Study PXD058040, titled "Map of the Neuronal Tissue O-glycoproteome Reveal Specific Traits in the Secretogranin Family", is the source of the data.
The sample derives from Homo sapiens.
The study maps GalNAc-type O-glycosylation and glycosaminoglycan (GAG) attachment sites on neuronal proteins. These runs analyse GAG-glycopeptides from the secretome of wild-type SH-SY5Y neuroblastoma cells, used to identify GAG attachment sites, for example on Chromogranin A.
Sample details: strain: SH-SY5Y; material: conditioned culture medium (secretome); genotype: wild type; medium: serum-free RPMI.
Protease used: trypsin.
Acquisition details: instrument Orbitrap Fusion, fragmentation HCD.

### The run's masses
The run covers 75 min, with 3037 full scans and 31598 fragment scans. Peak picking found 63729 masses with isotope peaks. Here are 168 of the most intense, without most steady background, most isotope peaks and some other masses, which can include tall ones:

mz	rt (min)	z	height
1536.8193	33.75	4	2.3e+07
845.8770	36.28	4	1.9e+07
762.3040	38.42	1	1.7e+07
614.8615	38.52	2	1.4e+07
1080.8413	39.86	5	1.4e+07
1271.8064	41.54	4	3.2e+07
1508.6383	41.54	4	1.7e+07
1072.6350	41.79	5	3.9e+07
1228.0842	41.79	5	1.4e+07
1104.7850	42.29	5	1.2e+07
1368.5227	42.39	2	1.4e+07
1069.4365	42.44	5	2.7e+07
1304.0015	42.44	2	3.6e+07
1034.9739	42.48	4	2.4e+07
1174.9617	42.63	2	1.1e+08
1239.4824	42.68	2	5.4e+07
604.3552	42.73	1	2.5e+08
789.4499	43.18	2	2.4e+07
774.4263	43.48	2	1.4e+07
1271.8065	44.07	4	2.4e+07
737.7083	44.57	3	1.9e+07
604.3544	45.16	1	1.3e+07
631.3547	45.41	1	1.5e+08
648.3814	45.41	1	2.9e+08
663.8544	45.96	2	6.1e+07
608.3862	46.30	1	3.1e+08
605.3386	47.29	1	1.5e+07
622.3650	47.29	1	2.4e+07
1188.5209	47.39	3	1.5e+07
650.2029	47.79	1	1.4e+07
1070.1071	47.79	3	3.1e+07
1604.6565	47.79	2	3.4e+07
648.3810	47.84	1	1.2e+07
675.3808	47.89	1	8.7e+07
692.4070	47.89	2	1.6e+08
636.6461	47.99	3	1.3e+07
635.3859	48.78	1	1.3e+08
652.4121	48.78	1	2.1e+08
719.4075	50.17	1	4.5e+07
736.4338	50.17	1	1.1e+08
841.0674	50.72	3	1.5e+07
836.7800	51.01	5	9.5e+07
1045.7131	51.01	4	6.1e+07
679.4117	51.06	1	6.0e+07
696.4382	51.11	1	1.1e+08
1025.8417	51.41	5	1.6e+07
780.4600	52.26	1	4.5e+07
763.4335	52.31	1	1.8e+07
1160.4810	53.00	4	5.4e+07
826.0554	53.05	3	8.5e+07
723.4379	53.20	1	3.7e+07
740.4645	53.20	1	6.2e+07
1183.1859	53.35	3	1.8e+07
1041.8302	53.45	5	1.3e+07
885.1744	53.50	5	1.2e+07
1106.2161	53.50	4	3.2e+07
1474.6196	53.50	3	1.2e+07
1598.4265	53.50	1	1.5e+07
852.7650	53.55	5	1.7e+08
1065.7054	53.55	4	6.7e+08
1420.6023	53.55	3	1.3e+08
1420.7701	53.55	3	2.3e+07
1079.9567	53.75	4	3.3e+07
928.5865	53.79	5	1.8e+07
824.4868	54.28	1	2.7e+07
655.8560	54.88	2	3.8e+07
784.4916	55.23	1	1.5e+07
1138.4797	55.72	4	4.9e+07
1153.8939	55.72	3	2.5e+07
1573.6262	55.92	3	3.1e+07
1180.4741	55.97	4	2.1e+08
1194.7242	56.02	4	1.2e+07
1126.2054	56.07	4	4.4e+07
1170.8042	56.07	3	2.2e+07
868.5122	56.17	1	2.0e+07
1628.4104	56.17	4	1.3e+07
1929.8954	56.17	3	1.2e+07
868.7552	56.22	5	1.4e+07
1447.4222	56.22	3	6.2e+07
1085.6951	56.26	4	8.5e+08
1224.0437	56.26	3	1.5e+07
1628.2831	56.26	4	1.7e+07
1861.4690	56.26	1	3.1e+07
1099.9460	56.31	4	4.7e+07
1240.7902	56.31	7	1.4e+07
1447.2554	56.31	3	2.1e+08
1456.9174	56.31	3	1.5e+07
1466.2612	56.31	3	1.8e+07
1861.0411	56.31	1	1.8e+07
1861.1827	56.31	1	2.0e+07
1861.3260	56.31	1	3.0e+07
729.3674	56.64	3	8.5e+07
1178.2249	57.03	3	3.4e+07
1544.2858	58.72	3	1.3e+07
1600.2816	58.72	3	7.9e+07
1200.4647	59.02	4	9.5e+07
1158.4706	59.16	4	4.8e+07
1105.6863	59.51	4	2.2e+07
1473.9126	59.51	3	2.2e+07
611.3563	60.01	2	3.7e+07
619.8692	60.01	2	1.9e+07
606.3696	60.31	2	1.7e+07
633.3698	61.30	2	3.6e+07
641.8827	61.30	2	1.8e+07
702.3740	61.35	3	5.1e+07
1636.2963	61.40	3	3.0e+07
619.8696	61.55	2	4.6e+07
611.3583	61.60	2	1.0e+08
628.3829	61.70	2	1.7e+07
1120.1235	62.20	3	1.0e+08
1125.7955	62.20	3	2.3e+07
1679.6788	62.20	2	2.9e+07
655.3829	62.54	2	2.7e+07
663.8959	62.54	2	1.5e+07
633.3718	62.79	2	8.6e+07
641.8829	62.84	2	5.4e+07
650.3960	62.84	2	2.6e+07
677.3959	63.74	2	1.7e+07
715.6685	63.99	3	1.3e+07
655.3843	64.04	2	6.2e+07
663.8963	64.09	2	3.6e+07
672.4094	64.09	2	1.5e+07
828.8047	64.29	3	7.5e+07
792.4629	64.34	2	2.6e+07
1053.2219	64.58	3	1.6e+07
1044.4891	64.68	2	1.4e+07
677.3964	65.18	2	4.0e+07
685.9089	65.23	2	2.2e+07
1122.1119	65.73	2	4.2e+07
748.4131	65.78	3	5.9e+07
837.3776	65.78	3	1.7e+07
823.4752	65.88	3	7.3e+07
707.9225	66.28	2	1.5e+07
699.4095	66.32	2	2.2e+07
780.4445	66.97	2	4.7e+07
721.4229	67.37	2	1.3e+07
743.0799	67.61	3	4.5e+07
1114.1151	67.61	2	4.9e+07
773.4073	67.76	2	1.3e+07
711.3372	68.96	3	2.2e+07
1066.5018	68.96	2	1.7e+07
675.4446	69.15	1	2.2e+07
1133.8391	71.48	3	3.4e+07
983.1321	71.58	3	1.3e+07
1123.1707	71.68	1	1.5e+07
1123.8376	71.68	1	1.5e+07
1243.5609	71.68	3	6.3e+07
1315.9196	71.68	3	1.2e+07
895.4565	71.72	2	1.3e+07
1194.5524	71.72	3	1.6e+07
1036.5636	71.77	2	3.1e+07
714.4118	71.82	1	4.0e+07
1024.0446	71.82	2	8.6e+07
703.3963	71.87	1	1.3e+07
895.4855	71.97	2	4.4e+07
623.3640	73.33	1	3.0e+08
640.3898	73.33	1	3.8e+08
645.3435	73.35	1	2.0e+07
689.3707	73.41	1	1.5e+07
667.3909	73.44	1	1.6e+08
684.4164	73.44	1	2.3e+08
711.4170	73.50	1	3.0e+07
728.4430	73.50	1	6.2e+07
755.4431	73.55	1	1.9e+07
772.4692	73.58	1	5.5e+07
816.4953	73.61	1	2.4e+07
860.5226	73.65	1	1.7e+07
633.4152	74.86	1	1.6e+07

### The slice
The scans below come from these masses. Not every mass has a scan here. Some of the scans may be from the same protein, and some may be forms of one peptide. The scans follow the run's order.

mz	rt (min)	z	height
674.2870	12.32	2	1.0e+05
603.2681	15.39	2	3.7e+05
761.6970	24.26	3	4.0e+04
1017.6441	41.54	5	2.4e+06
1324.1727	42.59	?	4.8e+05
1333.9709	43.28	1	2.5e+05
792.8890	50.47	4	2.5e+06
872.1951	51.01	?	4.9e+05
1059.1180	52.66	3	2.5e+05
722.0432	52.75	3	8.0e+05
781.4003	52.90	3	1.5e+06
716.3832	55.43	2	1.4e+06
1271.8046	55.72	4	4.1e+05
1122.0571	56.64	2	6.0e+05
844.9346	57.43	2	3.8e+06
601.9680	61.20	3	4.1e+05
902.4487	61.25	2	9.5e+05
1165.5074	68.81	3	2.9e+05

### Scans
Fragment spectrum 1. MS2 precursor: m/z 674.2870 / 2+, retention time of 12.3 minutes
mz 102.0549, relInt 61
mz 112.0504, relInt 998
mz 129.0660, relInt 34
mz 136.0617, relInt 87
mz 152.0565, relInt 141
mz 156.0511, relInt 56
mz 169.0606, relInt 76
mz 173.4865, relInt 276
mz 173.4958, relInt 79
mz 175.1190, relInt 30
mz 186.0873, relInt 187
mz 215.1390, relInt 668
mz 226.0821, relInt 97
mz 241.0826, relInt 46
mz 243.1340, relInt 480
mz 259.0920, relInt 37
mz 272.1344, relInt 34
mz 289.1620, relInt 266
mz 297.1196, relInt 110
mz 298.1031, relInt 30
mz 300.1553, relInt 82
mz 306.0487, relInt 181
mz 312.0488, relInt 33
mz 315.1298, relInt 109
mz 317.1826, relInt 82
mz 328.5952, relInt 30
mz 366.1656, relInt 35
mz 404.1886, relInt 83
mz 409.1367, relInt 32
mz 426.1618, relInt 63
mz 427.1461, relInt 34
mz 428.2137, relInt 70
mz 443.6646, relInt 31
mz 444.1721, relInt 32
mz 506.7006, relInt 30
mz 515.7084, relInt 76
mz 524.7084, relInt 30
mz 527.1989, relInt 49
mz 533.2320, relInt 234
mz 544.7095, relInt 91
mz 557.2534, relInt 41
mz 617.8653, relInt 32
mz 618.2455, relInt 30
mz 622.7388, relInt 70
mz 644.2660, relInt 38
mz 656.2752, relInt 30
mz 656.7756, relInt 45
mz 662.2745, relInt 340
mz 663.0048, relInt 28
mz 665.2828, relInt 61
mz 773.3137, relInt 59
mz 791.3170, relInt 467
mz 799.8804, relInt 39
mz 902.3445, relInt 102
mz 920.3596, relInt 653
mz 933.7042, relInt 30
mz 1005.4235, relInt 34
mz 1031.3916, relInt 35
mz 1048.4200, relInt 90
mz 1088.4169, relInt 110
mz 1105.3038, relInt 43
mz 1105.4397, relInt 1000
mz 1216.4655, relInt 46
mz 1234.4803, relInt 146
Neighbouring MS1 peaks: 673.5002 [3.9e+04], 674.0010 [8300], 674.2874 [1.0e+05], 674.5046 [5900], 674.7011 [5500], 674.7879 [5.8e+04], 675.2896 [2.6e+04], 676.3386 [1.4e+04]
Suggested sequence: LEGQEEEEDNR, probability 99%
Protein: Chromogranin-A (CHGA, P10645)
Fragment matches:
  175.1190 y1
  289.1620 y2
  404.1886 y3
  533.2320 y4
  662.2745 y5
  791.3170 y6
  920.3596 y7
  1048.4200 y8
  524.7084 y8^2
  1105.4397 y9
  1234.4803 y10
  243.1340 b2
  300.1553 b3
  428.2137 b4
  557.2534 b5
  272.1344 y2-NH3
  644.2660 y5-H2O
  773.3137 y6-H2O
  902.3445 y7-H2O
  1031.3916 y8-NH3
  515.7084 y8-H2O^2
  1088.4169 y9-NH3
  544.7095 y9-NH3^2
  1216.4655 y10-H2O
  215.1390 a2
  665.2828 parent-H2O^2
  186.0873 int. GQ
  241.0826 int. EE-H2O
  259.0920 int. EE
  297.1196 int. EGQ-H2O
  315.1298 int. EGQ
  444.1721 int. EGQE
  102.0549 immonium E

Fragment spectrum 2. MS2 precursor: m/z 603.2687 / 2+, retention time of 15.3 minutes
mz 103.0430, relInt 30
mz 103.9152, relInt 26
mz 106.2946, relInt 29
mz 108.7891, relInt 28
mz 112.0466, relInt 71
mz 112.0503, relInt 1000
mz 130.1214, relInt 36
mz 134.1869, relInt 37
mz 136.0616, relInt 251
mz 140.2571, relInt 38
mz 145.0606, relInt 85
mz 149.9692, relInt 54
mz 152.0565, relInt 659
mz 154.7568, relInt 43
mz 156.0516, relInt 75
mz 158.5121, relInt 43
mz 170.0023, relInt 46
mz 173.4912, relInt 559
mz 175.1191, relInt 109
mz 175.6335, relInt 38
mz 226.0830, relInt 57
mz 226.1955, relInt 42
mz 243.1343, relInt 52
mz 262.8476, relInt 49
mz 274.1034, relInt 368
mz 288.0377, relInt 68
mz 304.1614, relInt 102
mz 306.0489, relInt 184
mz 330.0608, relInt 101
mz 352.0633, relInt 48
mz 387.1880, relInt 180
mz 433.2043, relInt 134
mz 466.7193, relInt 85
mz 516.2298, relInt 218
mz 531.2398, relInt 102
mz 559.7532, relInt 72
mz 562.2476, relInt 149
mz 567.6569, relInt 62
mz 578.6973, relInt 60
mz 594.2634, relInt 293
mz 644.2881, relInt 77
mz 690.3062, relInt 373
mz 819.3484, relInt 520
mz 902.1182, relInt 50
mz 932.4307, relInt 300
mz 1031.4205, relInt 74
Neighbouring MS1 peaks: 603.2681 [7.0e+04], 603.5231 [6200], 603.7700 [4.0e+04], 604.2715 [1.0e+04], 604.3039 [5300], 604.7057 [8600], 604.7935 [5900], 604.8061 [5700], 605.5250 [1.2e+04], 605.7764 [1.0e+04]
Suggested sequence: SGELEQEEER, probability 99%
Protein: Chromogranin-A (CHGA, P10645)
Fragment matches:
  175.1191 y1
  304.1614 y2
  433.2043 y3
  562.2476 y4
  690.3062 y5
  819.3484 y6
  932.4307 y7
  466.7193 y7^2
  531.2398 y8^2
  559.7532 y9^2
  145.0606 b2
  274.1034 b3
  387.1880 b4
  516.2298 b5
  644.2881 b6
  1031.4205 b9
  594.2634 parent-H2O^2
  243.1343 int. EL

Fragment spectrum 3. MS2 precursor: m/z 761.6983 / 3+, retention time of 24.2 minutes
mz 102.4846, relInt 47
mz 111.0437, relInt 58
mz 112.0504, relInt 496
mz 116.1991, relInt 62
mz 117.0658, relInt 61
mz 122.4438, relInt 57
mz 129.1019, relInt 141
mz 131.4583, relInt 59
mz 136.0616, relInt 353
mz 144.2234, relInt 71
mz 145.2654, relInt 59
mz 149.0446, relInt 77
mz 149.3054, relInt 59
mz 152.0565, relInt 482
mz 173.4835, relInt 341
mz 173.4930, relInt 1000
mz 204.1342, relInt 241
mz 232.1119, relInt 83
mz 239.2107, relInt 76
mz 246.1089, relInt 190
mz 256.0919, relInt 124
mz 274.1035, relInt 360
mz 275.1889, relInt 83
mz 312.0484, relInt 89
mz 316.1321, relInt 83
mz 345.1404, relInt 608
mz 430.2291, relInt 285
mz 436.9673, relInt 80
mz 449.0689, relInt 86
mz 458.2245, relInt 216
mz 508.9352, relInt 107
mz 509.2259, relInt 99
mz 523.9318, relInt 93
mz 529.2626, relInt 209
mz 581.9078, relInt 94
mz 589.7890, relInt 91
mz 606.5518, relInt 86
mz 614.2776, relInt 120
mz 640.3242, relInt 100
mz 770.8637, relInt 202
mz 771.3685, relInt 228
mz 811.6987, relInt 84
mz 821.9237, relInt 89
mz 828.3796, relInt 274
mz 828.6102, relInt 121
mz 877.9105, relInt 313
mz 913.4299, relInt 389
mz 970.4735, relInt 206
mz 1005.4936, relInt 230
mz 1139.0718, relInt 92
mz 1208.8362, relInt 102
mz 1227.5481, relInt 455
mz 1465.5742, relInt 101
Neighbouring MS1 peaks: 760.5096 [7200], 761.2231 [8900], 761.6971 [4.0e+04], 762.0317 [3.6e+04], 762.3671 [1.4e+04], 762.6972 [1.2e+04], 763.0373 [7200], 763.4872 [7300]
Suggested sequence: (+57.02)-SEALAVDGAGKPGAEEAQDPEGK, probability 35%
Protein: Chromogranin-A (CHGA, P10645), if the peptide is right
Fragment matches:
  204.1342 y2
  430.2291 y4
  1227.5481 y12
  614.2776 y12^2
  770.8637 y16^2
  828.3796 y17^2
  877.9105 y18^2
  913.4299 y19^2
  1005.4936 y21^2
  274.1035 b2
  345.1404 b3
  458.2245 b4
  529.2626 b5
  129.1019 y1-H2O
  256.0919 b2-H2O
  117.0658 a1
  246.1089 a2
  771.3685 y16^2 M+1

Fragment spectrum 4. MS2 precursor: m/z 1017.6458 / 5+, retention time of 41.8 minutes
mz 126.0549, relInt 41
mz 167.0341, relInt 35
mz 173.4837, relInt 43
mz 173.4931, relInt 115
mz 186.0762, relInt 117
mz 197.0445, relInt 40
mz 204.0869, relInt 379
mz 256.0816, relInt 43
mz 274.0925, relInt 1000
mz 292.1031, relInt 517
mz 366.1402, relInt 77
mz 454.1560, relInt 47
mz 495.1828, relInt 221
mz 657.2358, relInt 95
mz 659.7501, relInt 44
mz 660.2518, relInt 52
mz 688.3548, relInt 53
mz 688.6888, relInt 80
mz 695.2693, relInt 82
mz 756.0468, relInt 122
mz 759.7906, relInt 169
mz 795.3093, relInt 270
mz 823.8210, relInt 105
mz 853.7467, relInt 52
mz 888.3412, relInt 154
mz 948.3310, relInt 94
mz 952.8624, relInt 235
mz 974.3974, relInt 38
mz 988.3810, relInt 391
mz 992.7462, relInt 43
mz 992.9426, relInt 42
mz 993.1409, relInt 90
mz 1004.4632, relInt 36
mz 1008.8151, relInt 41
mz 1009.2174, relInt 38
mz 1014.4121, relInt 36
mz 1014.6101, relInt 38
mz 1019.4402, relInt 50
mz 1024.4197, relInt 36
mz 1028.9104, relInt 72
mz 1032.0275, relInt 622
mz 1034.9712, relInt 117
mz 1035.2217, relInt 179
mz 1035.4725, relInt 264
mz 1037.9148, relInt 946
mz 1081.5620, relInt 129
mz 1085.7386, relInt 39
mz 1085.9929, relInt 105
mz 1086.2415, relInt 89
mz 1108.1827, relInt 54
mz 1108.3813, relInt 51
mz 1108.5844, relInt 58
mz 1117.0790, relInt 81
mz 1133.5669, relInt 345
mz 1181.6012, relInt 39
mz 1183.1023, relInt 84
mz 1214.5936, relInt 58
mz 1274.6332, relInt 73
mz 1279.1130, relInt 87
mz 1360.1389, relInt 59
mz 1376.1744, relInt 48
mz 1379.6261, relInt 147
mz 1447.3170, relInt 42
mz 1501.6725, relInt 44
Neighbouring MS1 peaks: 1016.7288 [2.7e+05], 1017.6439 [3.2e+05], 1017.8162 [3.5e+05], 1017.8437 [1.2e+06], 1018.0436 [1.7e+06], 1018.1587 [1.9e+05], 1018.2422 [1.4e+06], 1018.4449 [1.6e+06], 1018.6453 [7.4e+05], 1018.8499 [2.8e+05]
Suggested sequence: no reliable match

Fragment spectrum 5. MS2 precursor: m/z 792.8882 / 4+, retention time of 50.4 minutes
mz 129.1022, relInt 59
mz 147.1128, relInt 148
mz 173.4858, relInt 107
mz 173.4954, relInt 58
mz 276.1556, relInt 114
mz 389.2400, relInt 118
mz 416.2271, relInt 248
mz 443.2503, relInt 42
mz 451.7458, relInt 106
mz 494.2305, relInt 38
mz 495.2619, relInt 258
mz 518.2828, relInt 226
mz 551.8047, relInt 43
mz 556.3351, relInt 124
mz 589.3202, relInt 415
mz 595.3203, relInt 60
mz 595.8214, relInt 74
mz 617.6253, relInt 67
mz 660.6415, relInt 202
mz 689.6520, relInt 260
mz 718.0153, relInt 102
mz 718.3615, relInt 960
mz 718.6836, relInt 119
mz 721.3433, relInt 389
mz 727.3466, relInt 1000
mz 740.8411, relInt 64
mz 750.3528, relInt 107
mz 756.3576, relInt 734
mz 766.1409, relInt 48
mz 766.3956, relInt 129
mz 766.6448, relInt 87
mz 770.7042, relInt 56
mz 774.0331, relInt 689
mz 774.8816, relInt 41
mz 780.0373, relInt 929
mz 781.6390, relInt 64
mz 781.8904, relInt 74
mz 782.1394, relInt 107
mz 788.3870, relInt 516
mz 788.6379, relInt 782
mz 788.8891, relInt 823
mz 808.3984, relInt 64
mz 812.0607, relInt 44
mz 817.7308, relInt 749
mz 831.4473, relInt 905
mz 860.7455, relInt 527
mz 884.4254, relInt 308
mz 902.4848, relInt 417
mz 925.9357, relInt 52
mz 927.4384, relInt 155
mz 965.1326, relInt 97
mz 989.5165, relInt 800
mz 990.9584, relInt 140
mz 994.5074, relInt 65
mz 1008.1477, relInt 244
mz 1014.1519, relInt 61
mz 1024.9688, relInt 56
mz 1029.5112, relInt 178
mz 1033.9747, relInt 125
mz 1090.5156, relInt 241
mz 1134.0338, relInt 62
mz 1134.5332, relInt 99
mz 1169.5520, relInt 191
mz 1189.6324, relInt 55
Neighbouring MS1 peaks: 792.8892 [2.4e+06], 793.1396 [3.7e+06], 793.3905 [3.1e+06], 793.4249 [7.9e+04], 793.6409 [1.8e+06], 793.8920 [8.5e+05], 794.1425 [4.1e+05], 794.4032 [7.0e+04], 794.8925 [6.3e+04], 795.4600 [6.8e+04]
Suggested sequence: KEEEGS(-18.01)ANRRPEDQELESLSAIEAELEK, probability 60% or KEEEGSANRRPED(-18.01)QELESLSAIEAELEK, probability 10%
The fragments leave the site open.
Protein: Chromogranin-A (CHGA, P10645), if the peptide is right
Fragment matches (top candidate):
  147.1128 y1
  276.1556 y2
  389.2400 y3
  518.2828 y4
  589.3202 y5
  718.3615 y6
  831.4473 y7
  416.2271 y7^2
  902.4848 y8
  451.7458 y8^2
  989.5165 y9
  495.2619 y9^2
  551.8047 y10^2
  1189.6324 y11
  595.3203 y11^2
  1014.1519 y27^3
  740.8411 b13^2
  494.2305 b13^3
  925.9357 b16^2
  617.6253 b16^3
  660.6415 b17^3
  1033.9747 b18^2
  689.6520 b18^3
  1090.5156 b19^2
  727.3466 b19^3
  1134.0338 b20^2
  756.3576 b20^3
  1169.5520 b21^2
  780.0373 b21^3
  817.7308 b22^3
  860.7455 b23^3
  884.4254 b24^3
  927.4384 b25^3
  965.1326 b26^3
  1008.1477 b27^3
  129.1022 y1-H2O
  1024.9688 b18-H2O^2
  788.3870 parent-H2O^4
  788.6379 parent-NH3^4
  443.2503 int. LESL
  595.8214 y11^2 M+1
  788.8891 parent-NH3^4 M+1
  1134.5332 b20^2 M+1

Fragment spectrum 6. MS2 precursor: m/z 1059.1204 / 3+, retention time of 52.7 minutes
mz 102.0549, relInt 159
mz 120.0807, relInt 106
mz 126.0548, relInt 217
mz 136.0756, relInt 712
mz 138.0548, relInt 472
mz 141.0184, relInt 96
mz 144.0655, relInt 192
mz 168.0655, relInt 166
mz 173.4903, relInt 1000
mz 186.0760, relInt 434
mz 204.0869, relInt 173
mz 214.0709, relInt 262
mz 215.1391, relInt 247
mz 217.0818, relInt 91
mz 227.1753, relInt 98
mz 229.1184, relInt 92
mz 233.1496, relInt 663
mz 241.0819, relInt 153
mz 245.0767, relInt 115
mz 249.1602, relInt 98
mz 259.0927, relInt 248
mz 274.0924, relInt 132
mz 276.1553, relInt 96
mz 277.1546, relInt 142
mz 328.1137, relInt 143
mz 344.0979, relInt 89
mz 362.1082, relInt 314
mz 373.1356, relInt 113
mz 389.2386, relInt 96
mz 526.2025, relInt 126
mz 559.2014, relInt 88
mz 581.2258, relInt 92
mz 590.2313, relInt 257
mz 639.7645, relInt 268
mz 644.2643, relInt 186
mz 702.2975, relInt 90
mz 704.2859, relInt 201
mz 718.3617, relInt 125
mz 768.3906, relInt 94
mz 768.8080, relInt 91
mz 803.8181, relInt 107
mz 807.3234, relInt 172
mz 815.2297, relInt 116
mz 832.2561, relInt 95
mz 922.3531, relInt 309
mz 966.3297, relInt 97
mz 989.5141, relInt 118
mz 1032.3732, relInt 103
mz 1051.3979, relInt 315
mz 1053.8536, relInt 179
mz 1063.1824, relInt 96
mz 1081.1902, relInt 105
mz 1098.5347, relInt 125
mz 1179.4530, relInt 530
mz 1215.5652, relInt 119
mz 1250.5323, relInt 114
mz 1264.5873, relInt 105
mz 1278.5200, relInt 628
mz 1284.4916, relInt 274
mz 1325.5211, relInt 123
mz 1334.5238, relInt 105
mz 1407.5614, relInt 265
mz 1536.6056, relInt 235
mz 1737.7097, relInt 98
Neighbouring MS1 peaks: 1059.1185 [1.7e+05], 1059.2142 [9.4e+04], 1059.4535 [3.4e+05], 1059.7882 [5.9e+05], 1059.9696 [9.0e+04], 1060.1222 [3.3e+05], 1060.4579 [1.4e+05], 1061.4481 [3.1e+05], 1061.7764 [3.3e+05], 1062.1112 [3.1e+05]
Suggested sequence: RQDEDYDEQVEESLQDEDDNDVYILT, probability 90%
Protein: Importin-5 (IPO5, O00410)
Fragment matches:
  233.1496 y2
  644.2643 b5
  807.3234 b6
  922.3531 b7
  1051.3979 b8
  526.2025 b8^2
  1179.4530 b9
  590.2313 b9^2
  1278.5200 b10
  639.7645 b10^2
  1407.5614 b11
  704.2859 b11^2
  1536.6056 b12
  768.8080 b12^2
  1284.4916 b21^2
  102.0549 y1-H2O
  215.1391 y2-H2O
  581.2258 b9-H2O^2
  1325.5211 b22-NH3^2
  1250.5323 a10
  217.0818 int. ES
  227.1753 int. IL
  229.1184 int. VE
  241.0819 int. EE-H2O
  245.0767 int. DE
  249.1602 int. YI-CO
  259.0927 int. EE
  277.1546 int. YI
  373.1356 int. QDE
  136.0756 immonium Y

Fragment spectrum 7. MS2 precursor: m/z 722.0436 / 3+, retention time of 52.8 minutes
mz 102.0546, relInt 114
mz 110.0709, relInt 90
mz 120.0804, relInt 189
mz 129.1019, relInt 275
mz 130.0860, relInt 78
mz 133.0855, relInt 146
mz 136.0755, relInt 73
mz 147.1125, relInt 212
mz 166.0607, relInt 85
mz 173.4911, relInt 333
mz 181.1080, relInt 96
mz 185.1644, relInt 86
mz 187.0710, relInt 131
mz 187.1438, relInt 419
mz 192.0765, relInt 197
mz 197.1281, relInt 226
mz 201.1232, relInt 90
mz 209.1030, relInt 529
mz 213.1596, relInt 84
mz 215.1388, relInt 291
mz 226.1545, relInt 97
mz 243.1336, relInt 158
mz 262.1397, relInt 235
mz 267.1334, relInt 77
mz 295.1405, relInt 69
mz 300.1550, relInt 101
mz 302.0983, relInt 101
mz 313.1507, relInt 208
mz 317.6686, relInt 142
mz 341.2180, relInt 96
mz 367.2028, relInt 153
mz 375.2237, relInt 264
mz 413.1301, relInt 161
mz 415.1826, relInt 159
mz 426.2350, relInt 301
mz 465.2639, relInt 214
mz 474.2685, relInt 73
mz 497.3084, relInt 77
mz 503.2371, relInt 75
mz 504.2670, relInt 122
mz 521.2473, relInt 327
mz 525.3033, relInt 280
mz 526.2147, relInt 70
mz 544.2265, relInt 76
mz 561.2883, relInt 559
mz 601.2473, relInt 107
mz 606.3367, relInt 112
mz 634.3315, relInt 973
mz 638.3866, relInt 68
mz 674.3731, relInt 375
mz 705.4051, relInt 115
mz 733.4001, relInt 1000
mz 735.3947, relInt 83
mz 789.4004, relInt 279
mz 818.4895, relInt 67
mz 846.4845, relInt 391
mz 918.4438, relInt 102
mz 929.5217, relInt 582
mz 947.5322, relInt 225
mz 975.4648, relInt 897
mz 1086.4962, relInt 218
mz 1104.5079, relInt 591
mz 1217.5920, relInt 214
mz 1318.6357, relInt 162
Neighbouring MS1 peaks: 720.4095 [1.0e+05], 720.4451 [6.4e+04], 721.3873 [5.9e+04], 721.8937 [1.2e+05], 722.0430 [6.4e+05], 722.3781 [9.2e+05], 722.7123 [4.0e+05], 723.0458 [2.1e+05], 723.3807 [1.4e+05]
Suggested sequence: AHPSQLVLTLEGEDLGELDK, probability 99%
Protein: Calsyntenin-1 (CLSTN1, O94985)
Fragment matches:
  147.1125 y1
  262.1397 y2
  375.2237 y3
  504.2670 y4
  561.2883 y5
  674.3731 y6
  789.4004 y7
  918.4438 y8
  975.4648 y9
  1104.5079 y10
  1217.5920 y11
  1318.6357 y12
  209.1030 b2
  521.2473 b5
  634.3315 b6
  317.6686 b6^2
  733.4001 b7
  367.2028 b7^2
  846.4845 b8
  947.5322 b9
  474.2685 b9^2
  129.1019 y1-H2O
  130.0860 y1-NH3
  1086.4962 y10-H2O
  503.2371 b5-H2O
  929.5217 b9-H2O
  465.2639 b9-H2O^2
  181.1080 a2
  606.3367 a6
  705.4051 a7
  818.4895 a8
  185.1644 int. LV-CO
  187.0710 int. EG
  187.1438 int. LT-CO
  197.1281 int. LT-H2O
  213.1596 int. LV
  215.1388 int. LT
  243.1336 int. LE
  295.1405 int. PSQ-H2O
  300.1550 int. LEG
  302.0983 int. GED
  313.1507 int. PSQ
  341.2180 int. QLV
  415.1826 int. GEDL
  426.2350 int. PSQL
  525.3033 int. PSQLV
  638.3866 int. PSQLVL
  102.0546 immonium E
  110.0709 immonium H

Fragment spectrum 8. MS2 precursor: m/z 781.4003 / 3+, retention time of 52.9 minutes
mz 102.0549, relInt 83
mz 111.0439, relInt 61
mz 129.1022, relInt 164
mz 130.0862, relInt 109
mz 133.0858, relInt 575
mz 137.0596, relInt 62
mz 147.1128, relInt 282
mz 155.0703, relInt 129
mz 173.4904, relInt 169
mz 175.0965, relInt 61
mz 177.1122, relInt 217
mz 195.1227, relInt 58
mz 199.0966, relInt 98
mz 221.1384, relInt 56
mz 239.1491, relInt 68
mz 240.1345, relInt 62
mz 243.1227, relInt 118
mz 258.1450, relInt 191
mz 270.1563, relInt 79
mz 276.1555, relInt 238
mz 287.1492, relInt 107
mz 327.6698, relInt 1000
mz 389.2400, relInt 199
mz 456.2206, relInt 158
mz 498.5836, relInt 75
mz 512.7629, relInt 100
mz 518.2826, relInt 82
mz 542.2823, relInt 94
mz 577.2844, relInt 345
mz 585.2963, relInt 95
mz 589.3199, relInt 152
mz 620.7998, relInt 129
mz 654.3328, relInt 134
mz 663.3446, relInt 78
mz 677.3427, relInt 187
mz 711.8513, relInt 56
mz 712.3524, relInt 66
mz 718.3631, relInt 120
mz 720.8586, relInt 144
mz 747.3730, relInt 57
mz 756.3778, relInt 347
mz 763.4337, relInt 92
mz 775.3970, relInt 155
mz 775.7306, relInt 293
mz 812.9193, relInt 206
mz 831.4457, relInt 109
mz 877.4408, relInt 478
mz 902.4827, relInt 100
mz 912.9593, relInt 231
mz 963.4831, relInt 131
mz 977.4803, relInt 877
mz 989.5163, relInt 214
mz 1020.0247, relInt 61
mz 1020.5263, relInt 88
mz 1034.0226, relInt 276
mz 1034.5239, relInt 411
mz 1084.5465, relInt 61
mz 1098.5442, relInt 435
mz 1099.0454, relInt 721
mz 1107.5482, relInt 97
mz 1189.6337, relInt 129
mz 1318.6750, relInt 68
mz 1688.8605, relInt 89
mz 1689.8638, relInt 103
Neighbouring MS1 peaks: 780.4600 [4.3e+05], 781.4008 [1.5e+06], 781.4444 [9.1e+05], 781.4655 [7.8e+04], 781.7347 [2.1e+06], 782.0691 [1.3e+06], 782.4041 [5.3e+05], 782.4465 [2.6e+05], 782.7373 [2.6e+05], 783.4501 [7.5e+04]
Suggested sequence: RRPEDQELESLSAIEAELEK, probability 99%
Protein: Chromogranin-A (CHGA, P10645)
Fragment matches:
  147.1128 y1
  276.1555 y2
  389.2400 y3
  195.1227 y3^2
  518.2826 y4
  589.3199 y5
  718.3631 y6
  831.4457 y7
  902.4827 y8
  989.5163 y9
  1189.6337 y11
  1318.6750 y12
  1688.8605 y15
  270.1563 b4^2
  654.3328 b5
  327.6698 b5^2
  456.2206 b7^2
  512.7629 b8^2
  577.2844 b9^2
  620.7998 b10^2
  677.3427 b11^2
  720.8586 b12^2
  756.3778 b13^2
  812.9193 b14^2
  877.4408 b15^2
  912.9593 b16^2
  977.4803 b17^2
  1034.0226 b18^2
  1098.5442 b19^2
  129.1022 y1-H2O
  130.0862 y1-NH3
  258.1450 y2-H2O
  1084.5465 y19-H2O^2
  711.8513 b12-H2O^2
  747.3730 b13-H2O^2
  775.3970 parent-H2O^3
  775.7306 parent-NH3^3
  102.0549 immonium E
  712.3524 b12-H2O^2 M+1
  1034.5239 b18^2 M+1
  1099.0454 b19^2 M+1
  1689.8638 y15 M+1

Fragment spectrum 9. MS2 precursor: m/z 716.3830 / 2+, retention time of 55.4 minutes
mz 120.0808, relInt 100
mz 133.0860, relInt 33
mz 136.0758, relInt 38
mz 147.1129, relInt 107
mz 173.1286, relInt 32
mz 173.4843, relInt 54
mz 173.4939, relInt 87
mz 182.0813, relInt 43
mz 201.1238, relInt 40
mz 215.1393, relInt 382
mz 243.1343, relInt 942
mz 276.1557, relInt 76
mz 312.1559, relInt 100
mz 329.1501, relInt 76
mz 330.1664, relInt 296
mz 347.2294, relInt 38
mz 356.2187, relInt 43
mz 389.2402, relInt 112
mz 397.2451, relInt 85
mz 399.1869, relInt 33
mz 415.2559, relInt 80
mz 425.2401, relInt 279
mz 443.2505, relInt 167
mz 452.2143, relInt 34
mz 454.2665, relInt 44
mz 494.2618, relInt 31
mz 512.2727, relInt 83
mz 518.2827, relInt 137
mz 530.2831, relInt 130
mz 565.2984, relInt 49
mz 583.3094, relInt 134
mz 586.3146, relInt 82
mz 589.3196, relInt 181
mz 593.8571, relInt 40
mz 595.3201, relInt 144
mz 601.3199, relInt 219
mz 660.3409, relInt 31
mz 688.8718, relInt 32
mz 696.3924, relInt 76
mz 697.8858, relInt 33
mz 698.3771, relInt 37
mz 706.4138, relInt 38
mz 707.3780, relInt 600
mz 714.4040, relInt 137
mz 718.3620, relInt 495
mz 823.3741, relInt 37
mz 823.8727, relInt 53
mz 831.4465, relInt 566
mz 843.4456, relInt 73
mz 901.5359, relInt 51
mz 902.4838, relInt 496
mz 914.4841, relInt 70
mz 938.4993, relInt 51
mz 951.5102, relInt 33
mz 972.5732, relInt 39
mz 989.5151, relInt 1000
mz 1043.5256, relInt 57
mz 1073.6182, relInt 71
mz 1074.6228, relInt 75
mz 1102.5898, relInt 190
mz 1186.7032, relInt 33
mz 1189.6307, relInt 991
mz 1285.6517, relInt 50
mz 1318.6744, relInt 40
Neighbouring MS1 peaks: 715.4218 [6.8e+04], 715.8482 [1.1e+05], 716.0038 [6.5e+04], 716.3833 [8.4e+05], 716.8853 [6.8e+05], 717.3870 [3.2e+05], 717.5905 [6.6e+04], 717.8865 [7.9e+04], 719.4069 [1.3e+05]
Compared with scan 8, this peptide measures about 910.43 Da lighter. The peaks in common include scan 8's y4, y5, y6, y7, y8, y9, y11 and y12.
Suggested sequence: LESLSAIEAELEK, probability 99%
Protein: Chromogranin-A (CHGA, P10645)
Fragment matches:
  147.1129 y1
  276.1557 y2
  389.2402 y3
  518.2827 y4
  589.3196 y5
  718.3620 y6
  831.4465 y7
  902.4838 y8
  989.5151 y9
  1102.5898 y10
  1189.6307 y11
  595.3201 y11^2
  1318.6744 y12
  243.1343 b2
  330.1664 b3
  443.2505 b4
  530.2831 b5
  601.3199 b6
  714.4040 b7
  843.4456 b8
  914.4841 b9
  1043.5256 b10
  1285.6517 b12
  586.3146 y11-H2O^2
  312.1559 b3-H2O
  425.2401 b4-H2O
  512.2727 b5-H2O
  583.3094 b6-H2O
  696.3924 b7-H2O
  215.1393 a2
  415.2559 a4
  707.3780 parent-H2O^2
  173.1286 int. SL-CO
  201.1238 int. SL

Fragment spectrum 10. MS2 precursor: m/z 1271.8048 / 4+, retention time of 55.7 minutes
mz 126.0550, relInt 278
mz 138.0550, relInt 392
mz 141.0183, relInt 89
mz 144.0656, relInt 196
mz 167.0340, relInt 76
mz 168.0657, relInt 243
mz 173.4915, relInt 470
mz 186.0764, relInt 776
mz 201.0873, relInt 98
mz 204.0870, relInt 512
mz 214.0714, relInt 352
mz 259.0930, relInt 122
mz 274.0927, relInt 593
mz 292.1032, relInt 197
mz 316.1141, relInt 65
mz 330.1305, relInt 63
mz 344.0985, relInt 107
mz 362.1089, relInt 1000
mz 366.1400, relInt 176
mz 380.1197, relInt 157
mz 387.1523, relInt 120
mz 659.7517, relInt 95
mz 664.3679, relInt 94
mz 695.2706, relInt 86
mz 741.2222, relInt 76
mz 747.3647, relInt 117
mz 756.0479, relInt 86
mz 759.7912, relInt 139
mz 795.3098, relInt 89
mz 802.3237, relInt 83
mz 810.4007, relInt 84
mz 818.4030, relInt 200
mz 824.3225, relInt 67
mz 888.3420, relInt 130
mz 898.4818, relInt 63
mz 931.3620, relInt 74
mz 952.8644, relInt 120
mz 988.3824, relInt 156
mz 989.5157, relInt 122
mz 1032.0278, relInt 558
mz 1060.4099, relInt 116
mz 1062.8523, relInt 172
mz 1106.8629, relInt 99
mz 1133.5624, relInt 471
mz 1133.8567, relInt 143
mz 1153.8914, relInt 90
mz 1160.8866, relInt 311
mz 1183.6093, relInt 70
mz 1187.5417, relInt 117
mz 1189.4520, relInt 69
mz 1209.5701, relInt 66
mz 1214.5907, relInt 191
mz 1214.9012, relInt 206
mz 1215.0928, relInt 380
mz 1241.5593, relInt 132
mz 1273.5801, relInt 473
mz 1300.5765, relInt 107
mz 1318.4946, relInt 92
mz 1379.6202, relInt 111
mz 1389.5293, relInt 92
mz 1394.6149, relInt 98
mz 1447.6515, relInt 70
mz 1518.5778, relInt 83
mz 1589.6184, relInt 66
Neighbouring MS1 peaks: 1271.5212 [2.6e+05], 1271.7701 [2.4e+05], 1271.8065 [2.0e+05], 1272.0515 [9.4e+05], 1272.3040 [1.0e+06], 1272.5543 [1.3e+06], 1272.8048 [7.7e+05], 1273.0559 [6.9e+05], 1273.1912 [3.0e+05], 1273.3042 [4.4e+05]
Suggested sequence: REEEEEEEEEAEAGEEAVPEEEGPTVVLNPHPSLGYK plus O-linked sugar of composition HexNAc1Hex1NeuAc2 (+947.323 Da), site not determined, probability 90%
Protein: Chromogranin-A (CHGA, P10645)
Fragment matches:
  664.3679 y6
  898.4818 y8
  1032.0278 y19^2
  1241.5593 y34^3
  802.3237 b6
  931.3620 b7
  1060.4099 b8
  1189.4520 b9
  1318.4946 b10
  659.7517 b10^2
  1389.5293 b11
  695.2706 b11^2
  1518.5778 b12
  759.7912 b12^2
  1589.6184 b13
  795.3098 b13^2
  888.3420 b15^2
  952.8644 b16^2
  988.3824 b17^2
  138.0550 ox HexNAc fragment
  144.0656 ox HexNAc fragment
  168.0657 ox HexNAc-2H2O
  186.0764 ox HexNAc-H2O
  204.0870 ox HexNAc
  274.0927 ox NeuAc-H2O
  292.1032 ox NeuAc
  366.1400 ox HexHexNAc
  1379.6202 Y0^3
  201.0873 int. EA
  259.0930 int. EE
  316.1141 int. GEE
  330.1305 int. EEA
  387.1523 int. EAGE

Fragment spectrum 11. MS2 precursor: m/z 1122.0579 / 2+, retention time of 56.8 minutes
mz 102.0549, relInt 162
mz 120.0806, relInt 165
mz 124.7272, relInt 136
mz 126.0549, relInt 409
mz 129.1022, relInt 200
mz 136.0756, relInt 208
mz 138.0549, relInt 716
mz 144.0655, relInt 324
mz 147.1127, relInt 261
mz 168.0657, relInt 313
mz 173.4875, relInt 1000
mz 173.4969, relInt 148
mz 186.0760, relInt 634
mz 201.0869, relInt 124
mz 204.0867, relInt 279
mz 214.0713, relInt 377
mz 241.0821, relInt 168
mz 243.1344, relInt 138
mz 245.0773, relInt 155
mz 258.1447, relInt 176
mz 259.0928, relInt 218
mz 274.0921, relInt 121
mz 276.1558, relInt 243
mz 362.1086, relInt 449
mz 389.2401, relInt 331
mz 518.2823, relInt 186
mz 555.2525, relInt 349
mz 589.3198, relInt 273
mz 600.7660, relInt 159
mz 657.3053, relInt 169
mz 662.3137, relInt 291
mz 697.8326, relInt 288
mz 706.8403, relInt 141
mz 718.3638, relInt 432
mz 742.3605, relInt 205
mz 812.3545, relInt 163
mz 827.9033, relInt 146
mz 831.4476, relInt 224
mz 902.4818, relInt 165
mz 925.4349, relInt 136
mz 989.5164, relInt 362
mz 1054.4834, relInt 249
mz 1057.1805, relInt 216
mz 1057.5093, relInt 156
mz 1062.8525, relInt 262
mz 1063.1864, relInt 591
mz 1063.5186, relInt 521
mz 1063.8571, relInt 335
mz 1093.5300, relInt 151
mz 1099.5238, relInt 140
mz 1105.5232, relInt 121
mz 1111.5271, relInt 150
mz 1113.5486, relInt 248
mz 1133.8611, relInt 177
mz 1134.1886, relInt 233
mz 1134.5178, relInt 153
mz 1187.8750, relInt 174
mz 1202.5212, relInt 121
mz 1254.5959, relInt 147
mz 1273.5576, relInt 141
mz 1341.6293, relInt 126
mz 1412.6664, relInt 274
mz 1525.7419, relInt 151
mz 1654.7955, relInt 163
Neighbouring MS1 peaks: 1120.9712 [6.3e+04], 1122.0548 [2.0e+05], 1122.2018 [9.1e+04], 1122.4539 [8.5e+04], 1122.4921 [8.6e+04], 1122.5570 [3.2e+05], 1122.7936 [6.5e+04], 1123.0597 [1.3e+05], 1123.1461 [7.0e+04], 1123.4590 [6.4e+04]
Suggested sequence: RPED(+57.02)QELESLSAIEAELEK, probability 20% or (+57.02)-RPEDQELESLSAIEAELEK, probability 15% or RPE(+57.02)DQELESLSAIEAELEK, probability 15%
The fragments leave the site open.
Protein: Chromogranin-A (CHGA, P10645), if the peptide is right
Fragment matches (top candidate):
  147.1127 y1
  276.1558 y2
  389.2401 y3
  518.2823 y4
  589.3198 y5
  718.3638 y6
  831.4476 y7
  902.4818 y8
  989.5164 y9
  555.2525 b4
  812.3545 b6
  925.4349 b7
  1054.4834 b8
  1254.5959 b10
  1341.6293 b11
  1412.6664 b12
  706.8403 b12^2
  1525.7419 b13
  1654.7955 b14
  827.9033 b14^2
  129.1022 y1-H2O
  258.1447 y2-H2O
  662.3137 b11-H2O^2
  697.8326 b12-H2O^2
  1113.5486 parent-NH3^2
  102.0549 immonium E

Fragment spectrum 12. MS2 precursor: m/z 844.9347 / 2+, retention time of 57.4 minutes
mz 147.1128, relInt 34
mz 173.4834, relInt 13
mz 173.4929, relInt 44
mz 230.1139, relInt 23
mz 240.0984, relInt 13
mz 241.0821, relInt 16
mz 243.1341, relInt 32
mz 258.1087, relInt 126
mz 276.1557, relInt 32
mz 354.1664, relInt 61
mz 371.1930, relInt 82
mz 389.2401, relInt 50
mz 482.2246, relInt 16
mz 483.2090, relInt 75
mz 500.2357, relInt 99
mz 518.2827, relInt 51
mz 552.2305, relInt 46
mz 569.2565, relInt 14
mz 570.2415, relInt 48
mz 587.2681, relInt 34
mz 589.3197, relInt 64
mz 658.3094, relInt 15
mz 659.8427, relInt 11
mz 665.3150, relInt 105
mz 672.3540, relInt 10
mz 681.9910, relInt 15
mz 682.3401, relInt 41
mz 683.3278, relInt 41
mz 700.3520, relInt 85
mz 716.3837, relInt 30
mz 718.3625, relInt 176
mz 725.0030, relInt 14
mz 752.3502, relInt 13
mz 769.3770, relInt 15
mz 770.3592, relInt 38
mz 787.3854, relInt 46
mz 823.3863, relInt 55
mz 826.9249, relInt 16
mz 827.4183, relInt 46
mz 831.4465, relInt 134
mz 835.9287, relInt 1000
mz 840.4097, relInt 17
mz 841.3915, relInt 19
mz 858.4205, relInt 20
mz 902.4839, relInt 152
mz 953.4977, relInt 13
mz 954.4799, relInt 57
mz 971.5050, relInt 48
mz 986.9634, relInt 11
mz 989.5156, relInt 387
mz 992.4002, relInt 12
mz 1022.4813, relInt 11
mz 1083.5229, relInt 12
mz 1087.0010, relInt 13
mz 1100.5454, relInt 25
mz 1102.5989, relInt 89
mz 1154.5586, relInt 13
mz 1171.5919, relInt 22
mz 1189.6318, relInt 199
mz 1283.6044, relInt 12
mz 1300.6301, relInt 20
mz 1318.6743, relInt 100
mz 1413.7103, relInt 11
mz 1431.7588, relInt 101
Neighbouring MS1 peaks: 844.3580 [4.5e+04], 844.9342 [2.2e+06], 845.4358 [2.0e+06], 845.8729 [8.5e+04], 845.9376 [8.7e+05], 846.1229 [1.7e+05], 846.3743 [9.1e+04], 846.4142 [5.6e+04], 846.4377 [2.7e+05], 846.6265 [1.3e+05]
Relative to scan 9, this peptide measures about 257.10 Da heavier. The peaks in common include that scan's y5, y6, y7, y8, y9, y10, y11 and y12. Shifted by that mass: scan 9's b2 to 500.2357 (b4 here), b3 to 587.2681 (b5 here), b4 to 700.3520 (b6 here), b5 to 787.3854 (b7 here), b6 to 858.4205 (b8 here).
Suggested sequence: QELESLSAIEAELEK, probability 99%
Protein: Chromogranin-A (CHGA, P10645)
Fragment matches:
  147.1128 y1
  276.1557 y2
  389.2401 y3
  518.2827 y4
  589.3197 y5
  718.3625 y6
  831.4465 y7
  902.4839 y8
  989.5156 y9
  1102.5989 y10
  1189.6318 y11
  1318.6743 y12
  659.8427 y12^2
  1431.7588 y13
  716.3837 y13^2
  258.1087 b2
  371.1930 b3
  500.2357 b4
  587.2681 b5
  700.3520 b6
  787.3854 b7
  858.4205 b8
  971.5050 b9
  1100.5454 b10
  1171.5919 b11
  1300.6301 b12
  1413.7103 b13
  240.0984 b2-H2O
  241.0821 b2-NH3
  354.1664 b3-NH3
  482.2246 b4-H2O
  483.2090 b4-NH3
  569.2565 b5-H2O
  570.2415 b5-NH3
  682.3401 b6-H2O
  683.3278 b6-NH3
  769.3770 b7-H2O
  770.3592 b7-NH3
  840.4097 b8-H2O
  841.3915 b8-NH3
  953.4977 b9-H2O
  954.4799 b9-NH3
  1083.5229 b10-NH3
  1154.5586 b11-NH3
  1283.6044 b12-NH3
  230.1139 a2
  672.3540 a6
  835.9287 parent-H2O^2
  243.1341 int. EL

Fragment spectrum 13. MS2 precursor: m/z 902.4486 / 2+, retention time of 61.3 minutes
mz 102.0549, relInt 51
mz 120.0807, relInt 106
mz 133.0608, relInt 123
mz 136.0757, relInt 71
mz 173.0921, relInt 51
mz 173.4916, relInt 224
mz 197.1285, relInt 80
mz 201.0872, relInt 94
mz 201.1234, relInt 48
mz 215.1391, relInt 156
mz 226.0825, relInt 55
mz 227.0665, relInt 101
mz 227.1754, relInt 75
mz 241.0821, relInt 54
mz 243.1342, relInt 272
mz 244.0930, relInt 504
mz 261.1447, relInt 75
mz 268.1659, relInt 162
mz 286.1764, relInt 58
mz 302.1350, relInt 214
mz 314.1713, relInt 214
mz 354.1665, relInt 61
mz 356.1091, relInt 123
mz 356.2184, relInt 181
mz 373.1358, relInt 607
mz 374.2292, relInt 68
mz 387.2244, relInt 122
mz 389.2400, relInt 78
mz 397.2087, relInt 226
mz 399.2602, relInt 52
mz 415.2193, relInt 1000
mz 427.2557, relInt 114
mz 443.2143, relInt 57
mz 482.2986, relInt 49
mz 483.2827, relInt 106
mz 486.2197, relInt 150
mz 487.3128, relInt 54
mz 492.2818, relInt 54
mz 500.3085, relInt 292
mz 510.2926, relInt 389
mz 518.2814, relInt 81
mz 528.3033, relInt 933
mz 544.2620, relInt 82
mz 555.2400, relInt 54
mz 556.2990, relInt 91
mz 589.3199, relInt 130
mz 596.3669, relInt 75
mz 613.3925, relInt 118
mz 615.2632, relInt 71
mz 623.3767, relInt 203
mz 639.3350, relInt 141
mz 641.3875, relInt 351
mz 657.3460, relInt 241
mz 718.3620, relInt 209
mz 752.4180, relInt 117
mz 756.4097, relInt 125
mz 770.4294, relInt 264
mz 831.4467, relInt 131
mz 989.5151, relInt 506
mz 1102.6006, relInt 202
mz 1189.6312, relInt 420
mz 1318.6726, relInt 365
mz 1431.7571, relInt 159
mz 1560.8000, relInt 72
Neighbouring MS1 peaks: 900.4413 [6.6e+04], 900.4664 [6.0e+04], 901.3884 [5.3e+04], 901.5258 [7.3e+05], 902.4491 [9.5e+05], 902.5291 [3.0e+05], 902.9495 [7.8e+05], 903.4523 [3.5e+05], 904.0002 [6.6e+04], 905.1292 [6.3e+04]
Relative to scan 12, the neutral mass is about 115.03 Da heavier. The peaks in common include scan 12's y5, y6, y7, y9, y10, y11, y12 and y13. Moved by the same mass: that scan's b2 to 373.1358 (b3 here), b3 to 486.2197 (b4 here), b4 to 615.2632 (b5 here).
Suggested sequence: DQELESLSAIEAELEK, probability 99%
Protein: Chromogranin-A (CHGA, P10645)
Fragment matches:
  389.2400 y3
  518.2814 y4
  589.3199 y5
  718.3620 y6
  831.4467 y7
  989.5151 y9
  1102.6006 y10
  1189.6312 y11
  1318.6726 y12
  1431.7571 y13
  1560.8000 y14
  244.0930 b2
  373.1358 b3
  486.2197 b4
  615.2632 b5
  226.0825 b2-H2O
  227.0665 b2-NH3
  356.1091 b3-NH3
  314.1713 int. AIE
  443.2143 int. IEAE
  102.0549 immonium E

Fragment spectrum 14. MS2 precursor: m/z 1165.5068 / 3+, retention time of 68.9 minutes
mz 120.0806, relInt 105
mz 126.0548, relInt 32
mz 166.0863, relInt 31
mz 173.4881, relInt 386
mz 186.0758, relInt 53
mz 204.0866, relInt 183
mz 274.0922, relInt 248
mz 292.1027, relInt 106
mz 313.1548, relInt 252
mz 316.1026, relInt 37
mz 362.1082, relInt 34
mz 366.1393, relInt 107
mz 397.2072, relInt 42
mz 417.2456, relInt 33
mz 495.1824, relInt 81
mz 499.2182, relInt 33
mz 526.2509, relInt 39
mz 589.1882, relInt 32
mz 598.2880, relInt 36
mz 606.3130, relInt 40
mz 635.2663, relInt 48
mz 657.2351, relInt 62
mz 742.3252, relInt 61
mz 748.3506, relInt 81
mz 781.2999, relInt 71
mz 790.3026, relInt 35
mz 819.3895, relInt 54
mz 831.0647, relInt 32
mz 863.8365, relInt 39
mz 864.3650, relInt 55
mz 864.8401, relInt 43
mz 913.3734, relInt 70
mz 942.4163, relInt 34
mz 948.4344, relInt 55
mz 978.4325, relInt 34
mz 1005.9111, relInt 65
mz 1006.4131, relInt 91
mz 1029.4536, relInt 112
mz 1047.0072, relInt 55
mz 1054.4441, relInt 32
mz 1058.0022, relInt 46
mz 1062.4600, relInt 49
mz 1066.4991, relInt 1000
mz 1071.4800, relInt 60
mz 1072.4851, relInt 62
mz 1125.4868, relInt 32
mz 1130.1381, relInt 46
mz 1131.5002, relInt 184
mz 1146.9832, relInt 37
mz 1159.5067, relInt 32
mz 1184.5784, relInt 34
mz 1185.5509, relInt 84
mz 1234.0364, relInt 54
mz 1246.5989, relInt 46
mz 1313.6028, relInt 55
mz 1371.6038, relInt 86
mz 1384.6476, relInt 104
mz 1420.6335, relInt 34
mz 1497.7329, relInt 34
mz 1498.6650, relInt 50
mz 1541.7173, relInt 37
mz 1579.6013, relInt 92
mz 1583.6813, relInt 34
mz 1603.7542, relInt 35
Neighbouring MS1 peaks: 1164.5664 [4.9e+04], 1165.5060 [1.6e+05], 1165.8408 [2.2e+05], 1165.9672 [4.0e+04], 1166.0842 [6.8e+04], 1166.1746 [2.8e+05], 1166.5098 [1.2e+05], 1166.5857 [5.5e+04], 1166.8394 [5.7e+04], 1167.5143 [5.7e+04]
Suggested sequence: TDADSESDNSDNNTIFVQGLGEGVSTDQVGEFF, probability 90%
Protein: TATA-binding protein-associated factor 2N (TAF15, Q92804)
Fragment matches:
  166.0863 y1
  313.1548 y2
  499.2182 y4
  598.2880 y5
  942.4163 y8
  1029.4536 y9
  1185.5509 y11
  1371.6038 y13
  1541.7173 y15
  1579.6013 b15
  1159.5067 parent-H2O^3
  120.0806 immonium F

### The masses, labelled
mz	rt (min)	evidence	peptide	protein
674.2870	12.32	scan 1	LEGQEEEEDNR	CHGA
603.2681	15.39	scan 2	SGELEQEEER	CHGA
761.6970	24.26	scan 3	(+57.02)-SEALAVDGAGKPGAEEAQDPEGK (only a guess)	CHGA, if the peptide is right
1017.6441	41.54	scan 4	unknown	-
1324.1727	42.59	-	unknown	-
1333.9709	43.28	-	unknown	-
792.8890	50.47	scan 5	KEEEGS(-18.01)ANRRPEDQELESLSAIEAELEK (uncertain)	CHGA, if the peptide is right
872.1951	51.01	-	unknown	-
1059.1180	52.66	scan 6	RQDEDYDEQVEESLQDEDDNDVYILT	IPO5
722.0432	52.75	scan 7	AHPSQLVLTLEGEDLGELDK	CLSTN1
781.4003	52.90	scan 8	RRPEDQELESLSAIEAELEK	CHGA
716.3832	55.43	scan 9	LESLSAIEAELEK	CHGA
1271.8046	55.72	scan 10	REEEEEEEEEAEAGEEAVPEEEGPTVVLNPHPSLGYK, carrying O-linked sugar of composition HexNAc1Hex1NeuAc2 (+947.323 Da) at an undetermined site	CHGA
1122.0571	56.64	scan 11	RPED(+57.02)QELESLSAIEAELEK (only a guess)	CHGA, if the peptide is right
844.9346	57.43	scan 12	QELESLSAIEAELEK	CHGA
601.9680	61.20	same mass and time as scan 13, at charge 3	DQELESLSAIEAELEK	CHGA
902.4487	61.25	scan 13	DQELESLSAIEAELEK	CHGA
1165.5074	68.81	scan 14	TDADSESDNSDNNTIFVQGLGEGVSTDQVGEFF	TAF15

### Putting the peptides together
- Scans 1, 2, 8, 9, 10, 12 and 13: 7 peptides of Chromogranin-A (CHGA, P10645). These scans cover residues 227-263, 322-331, 358-368 and 427-446 of its 457 residues. Scans 3, 5 and 11 may belong here too.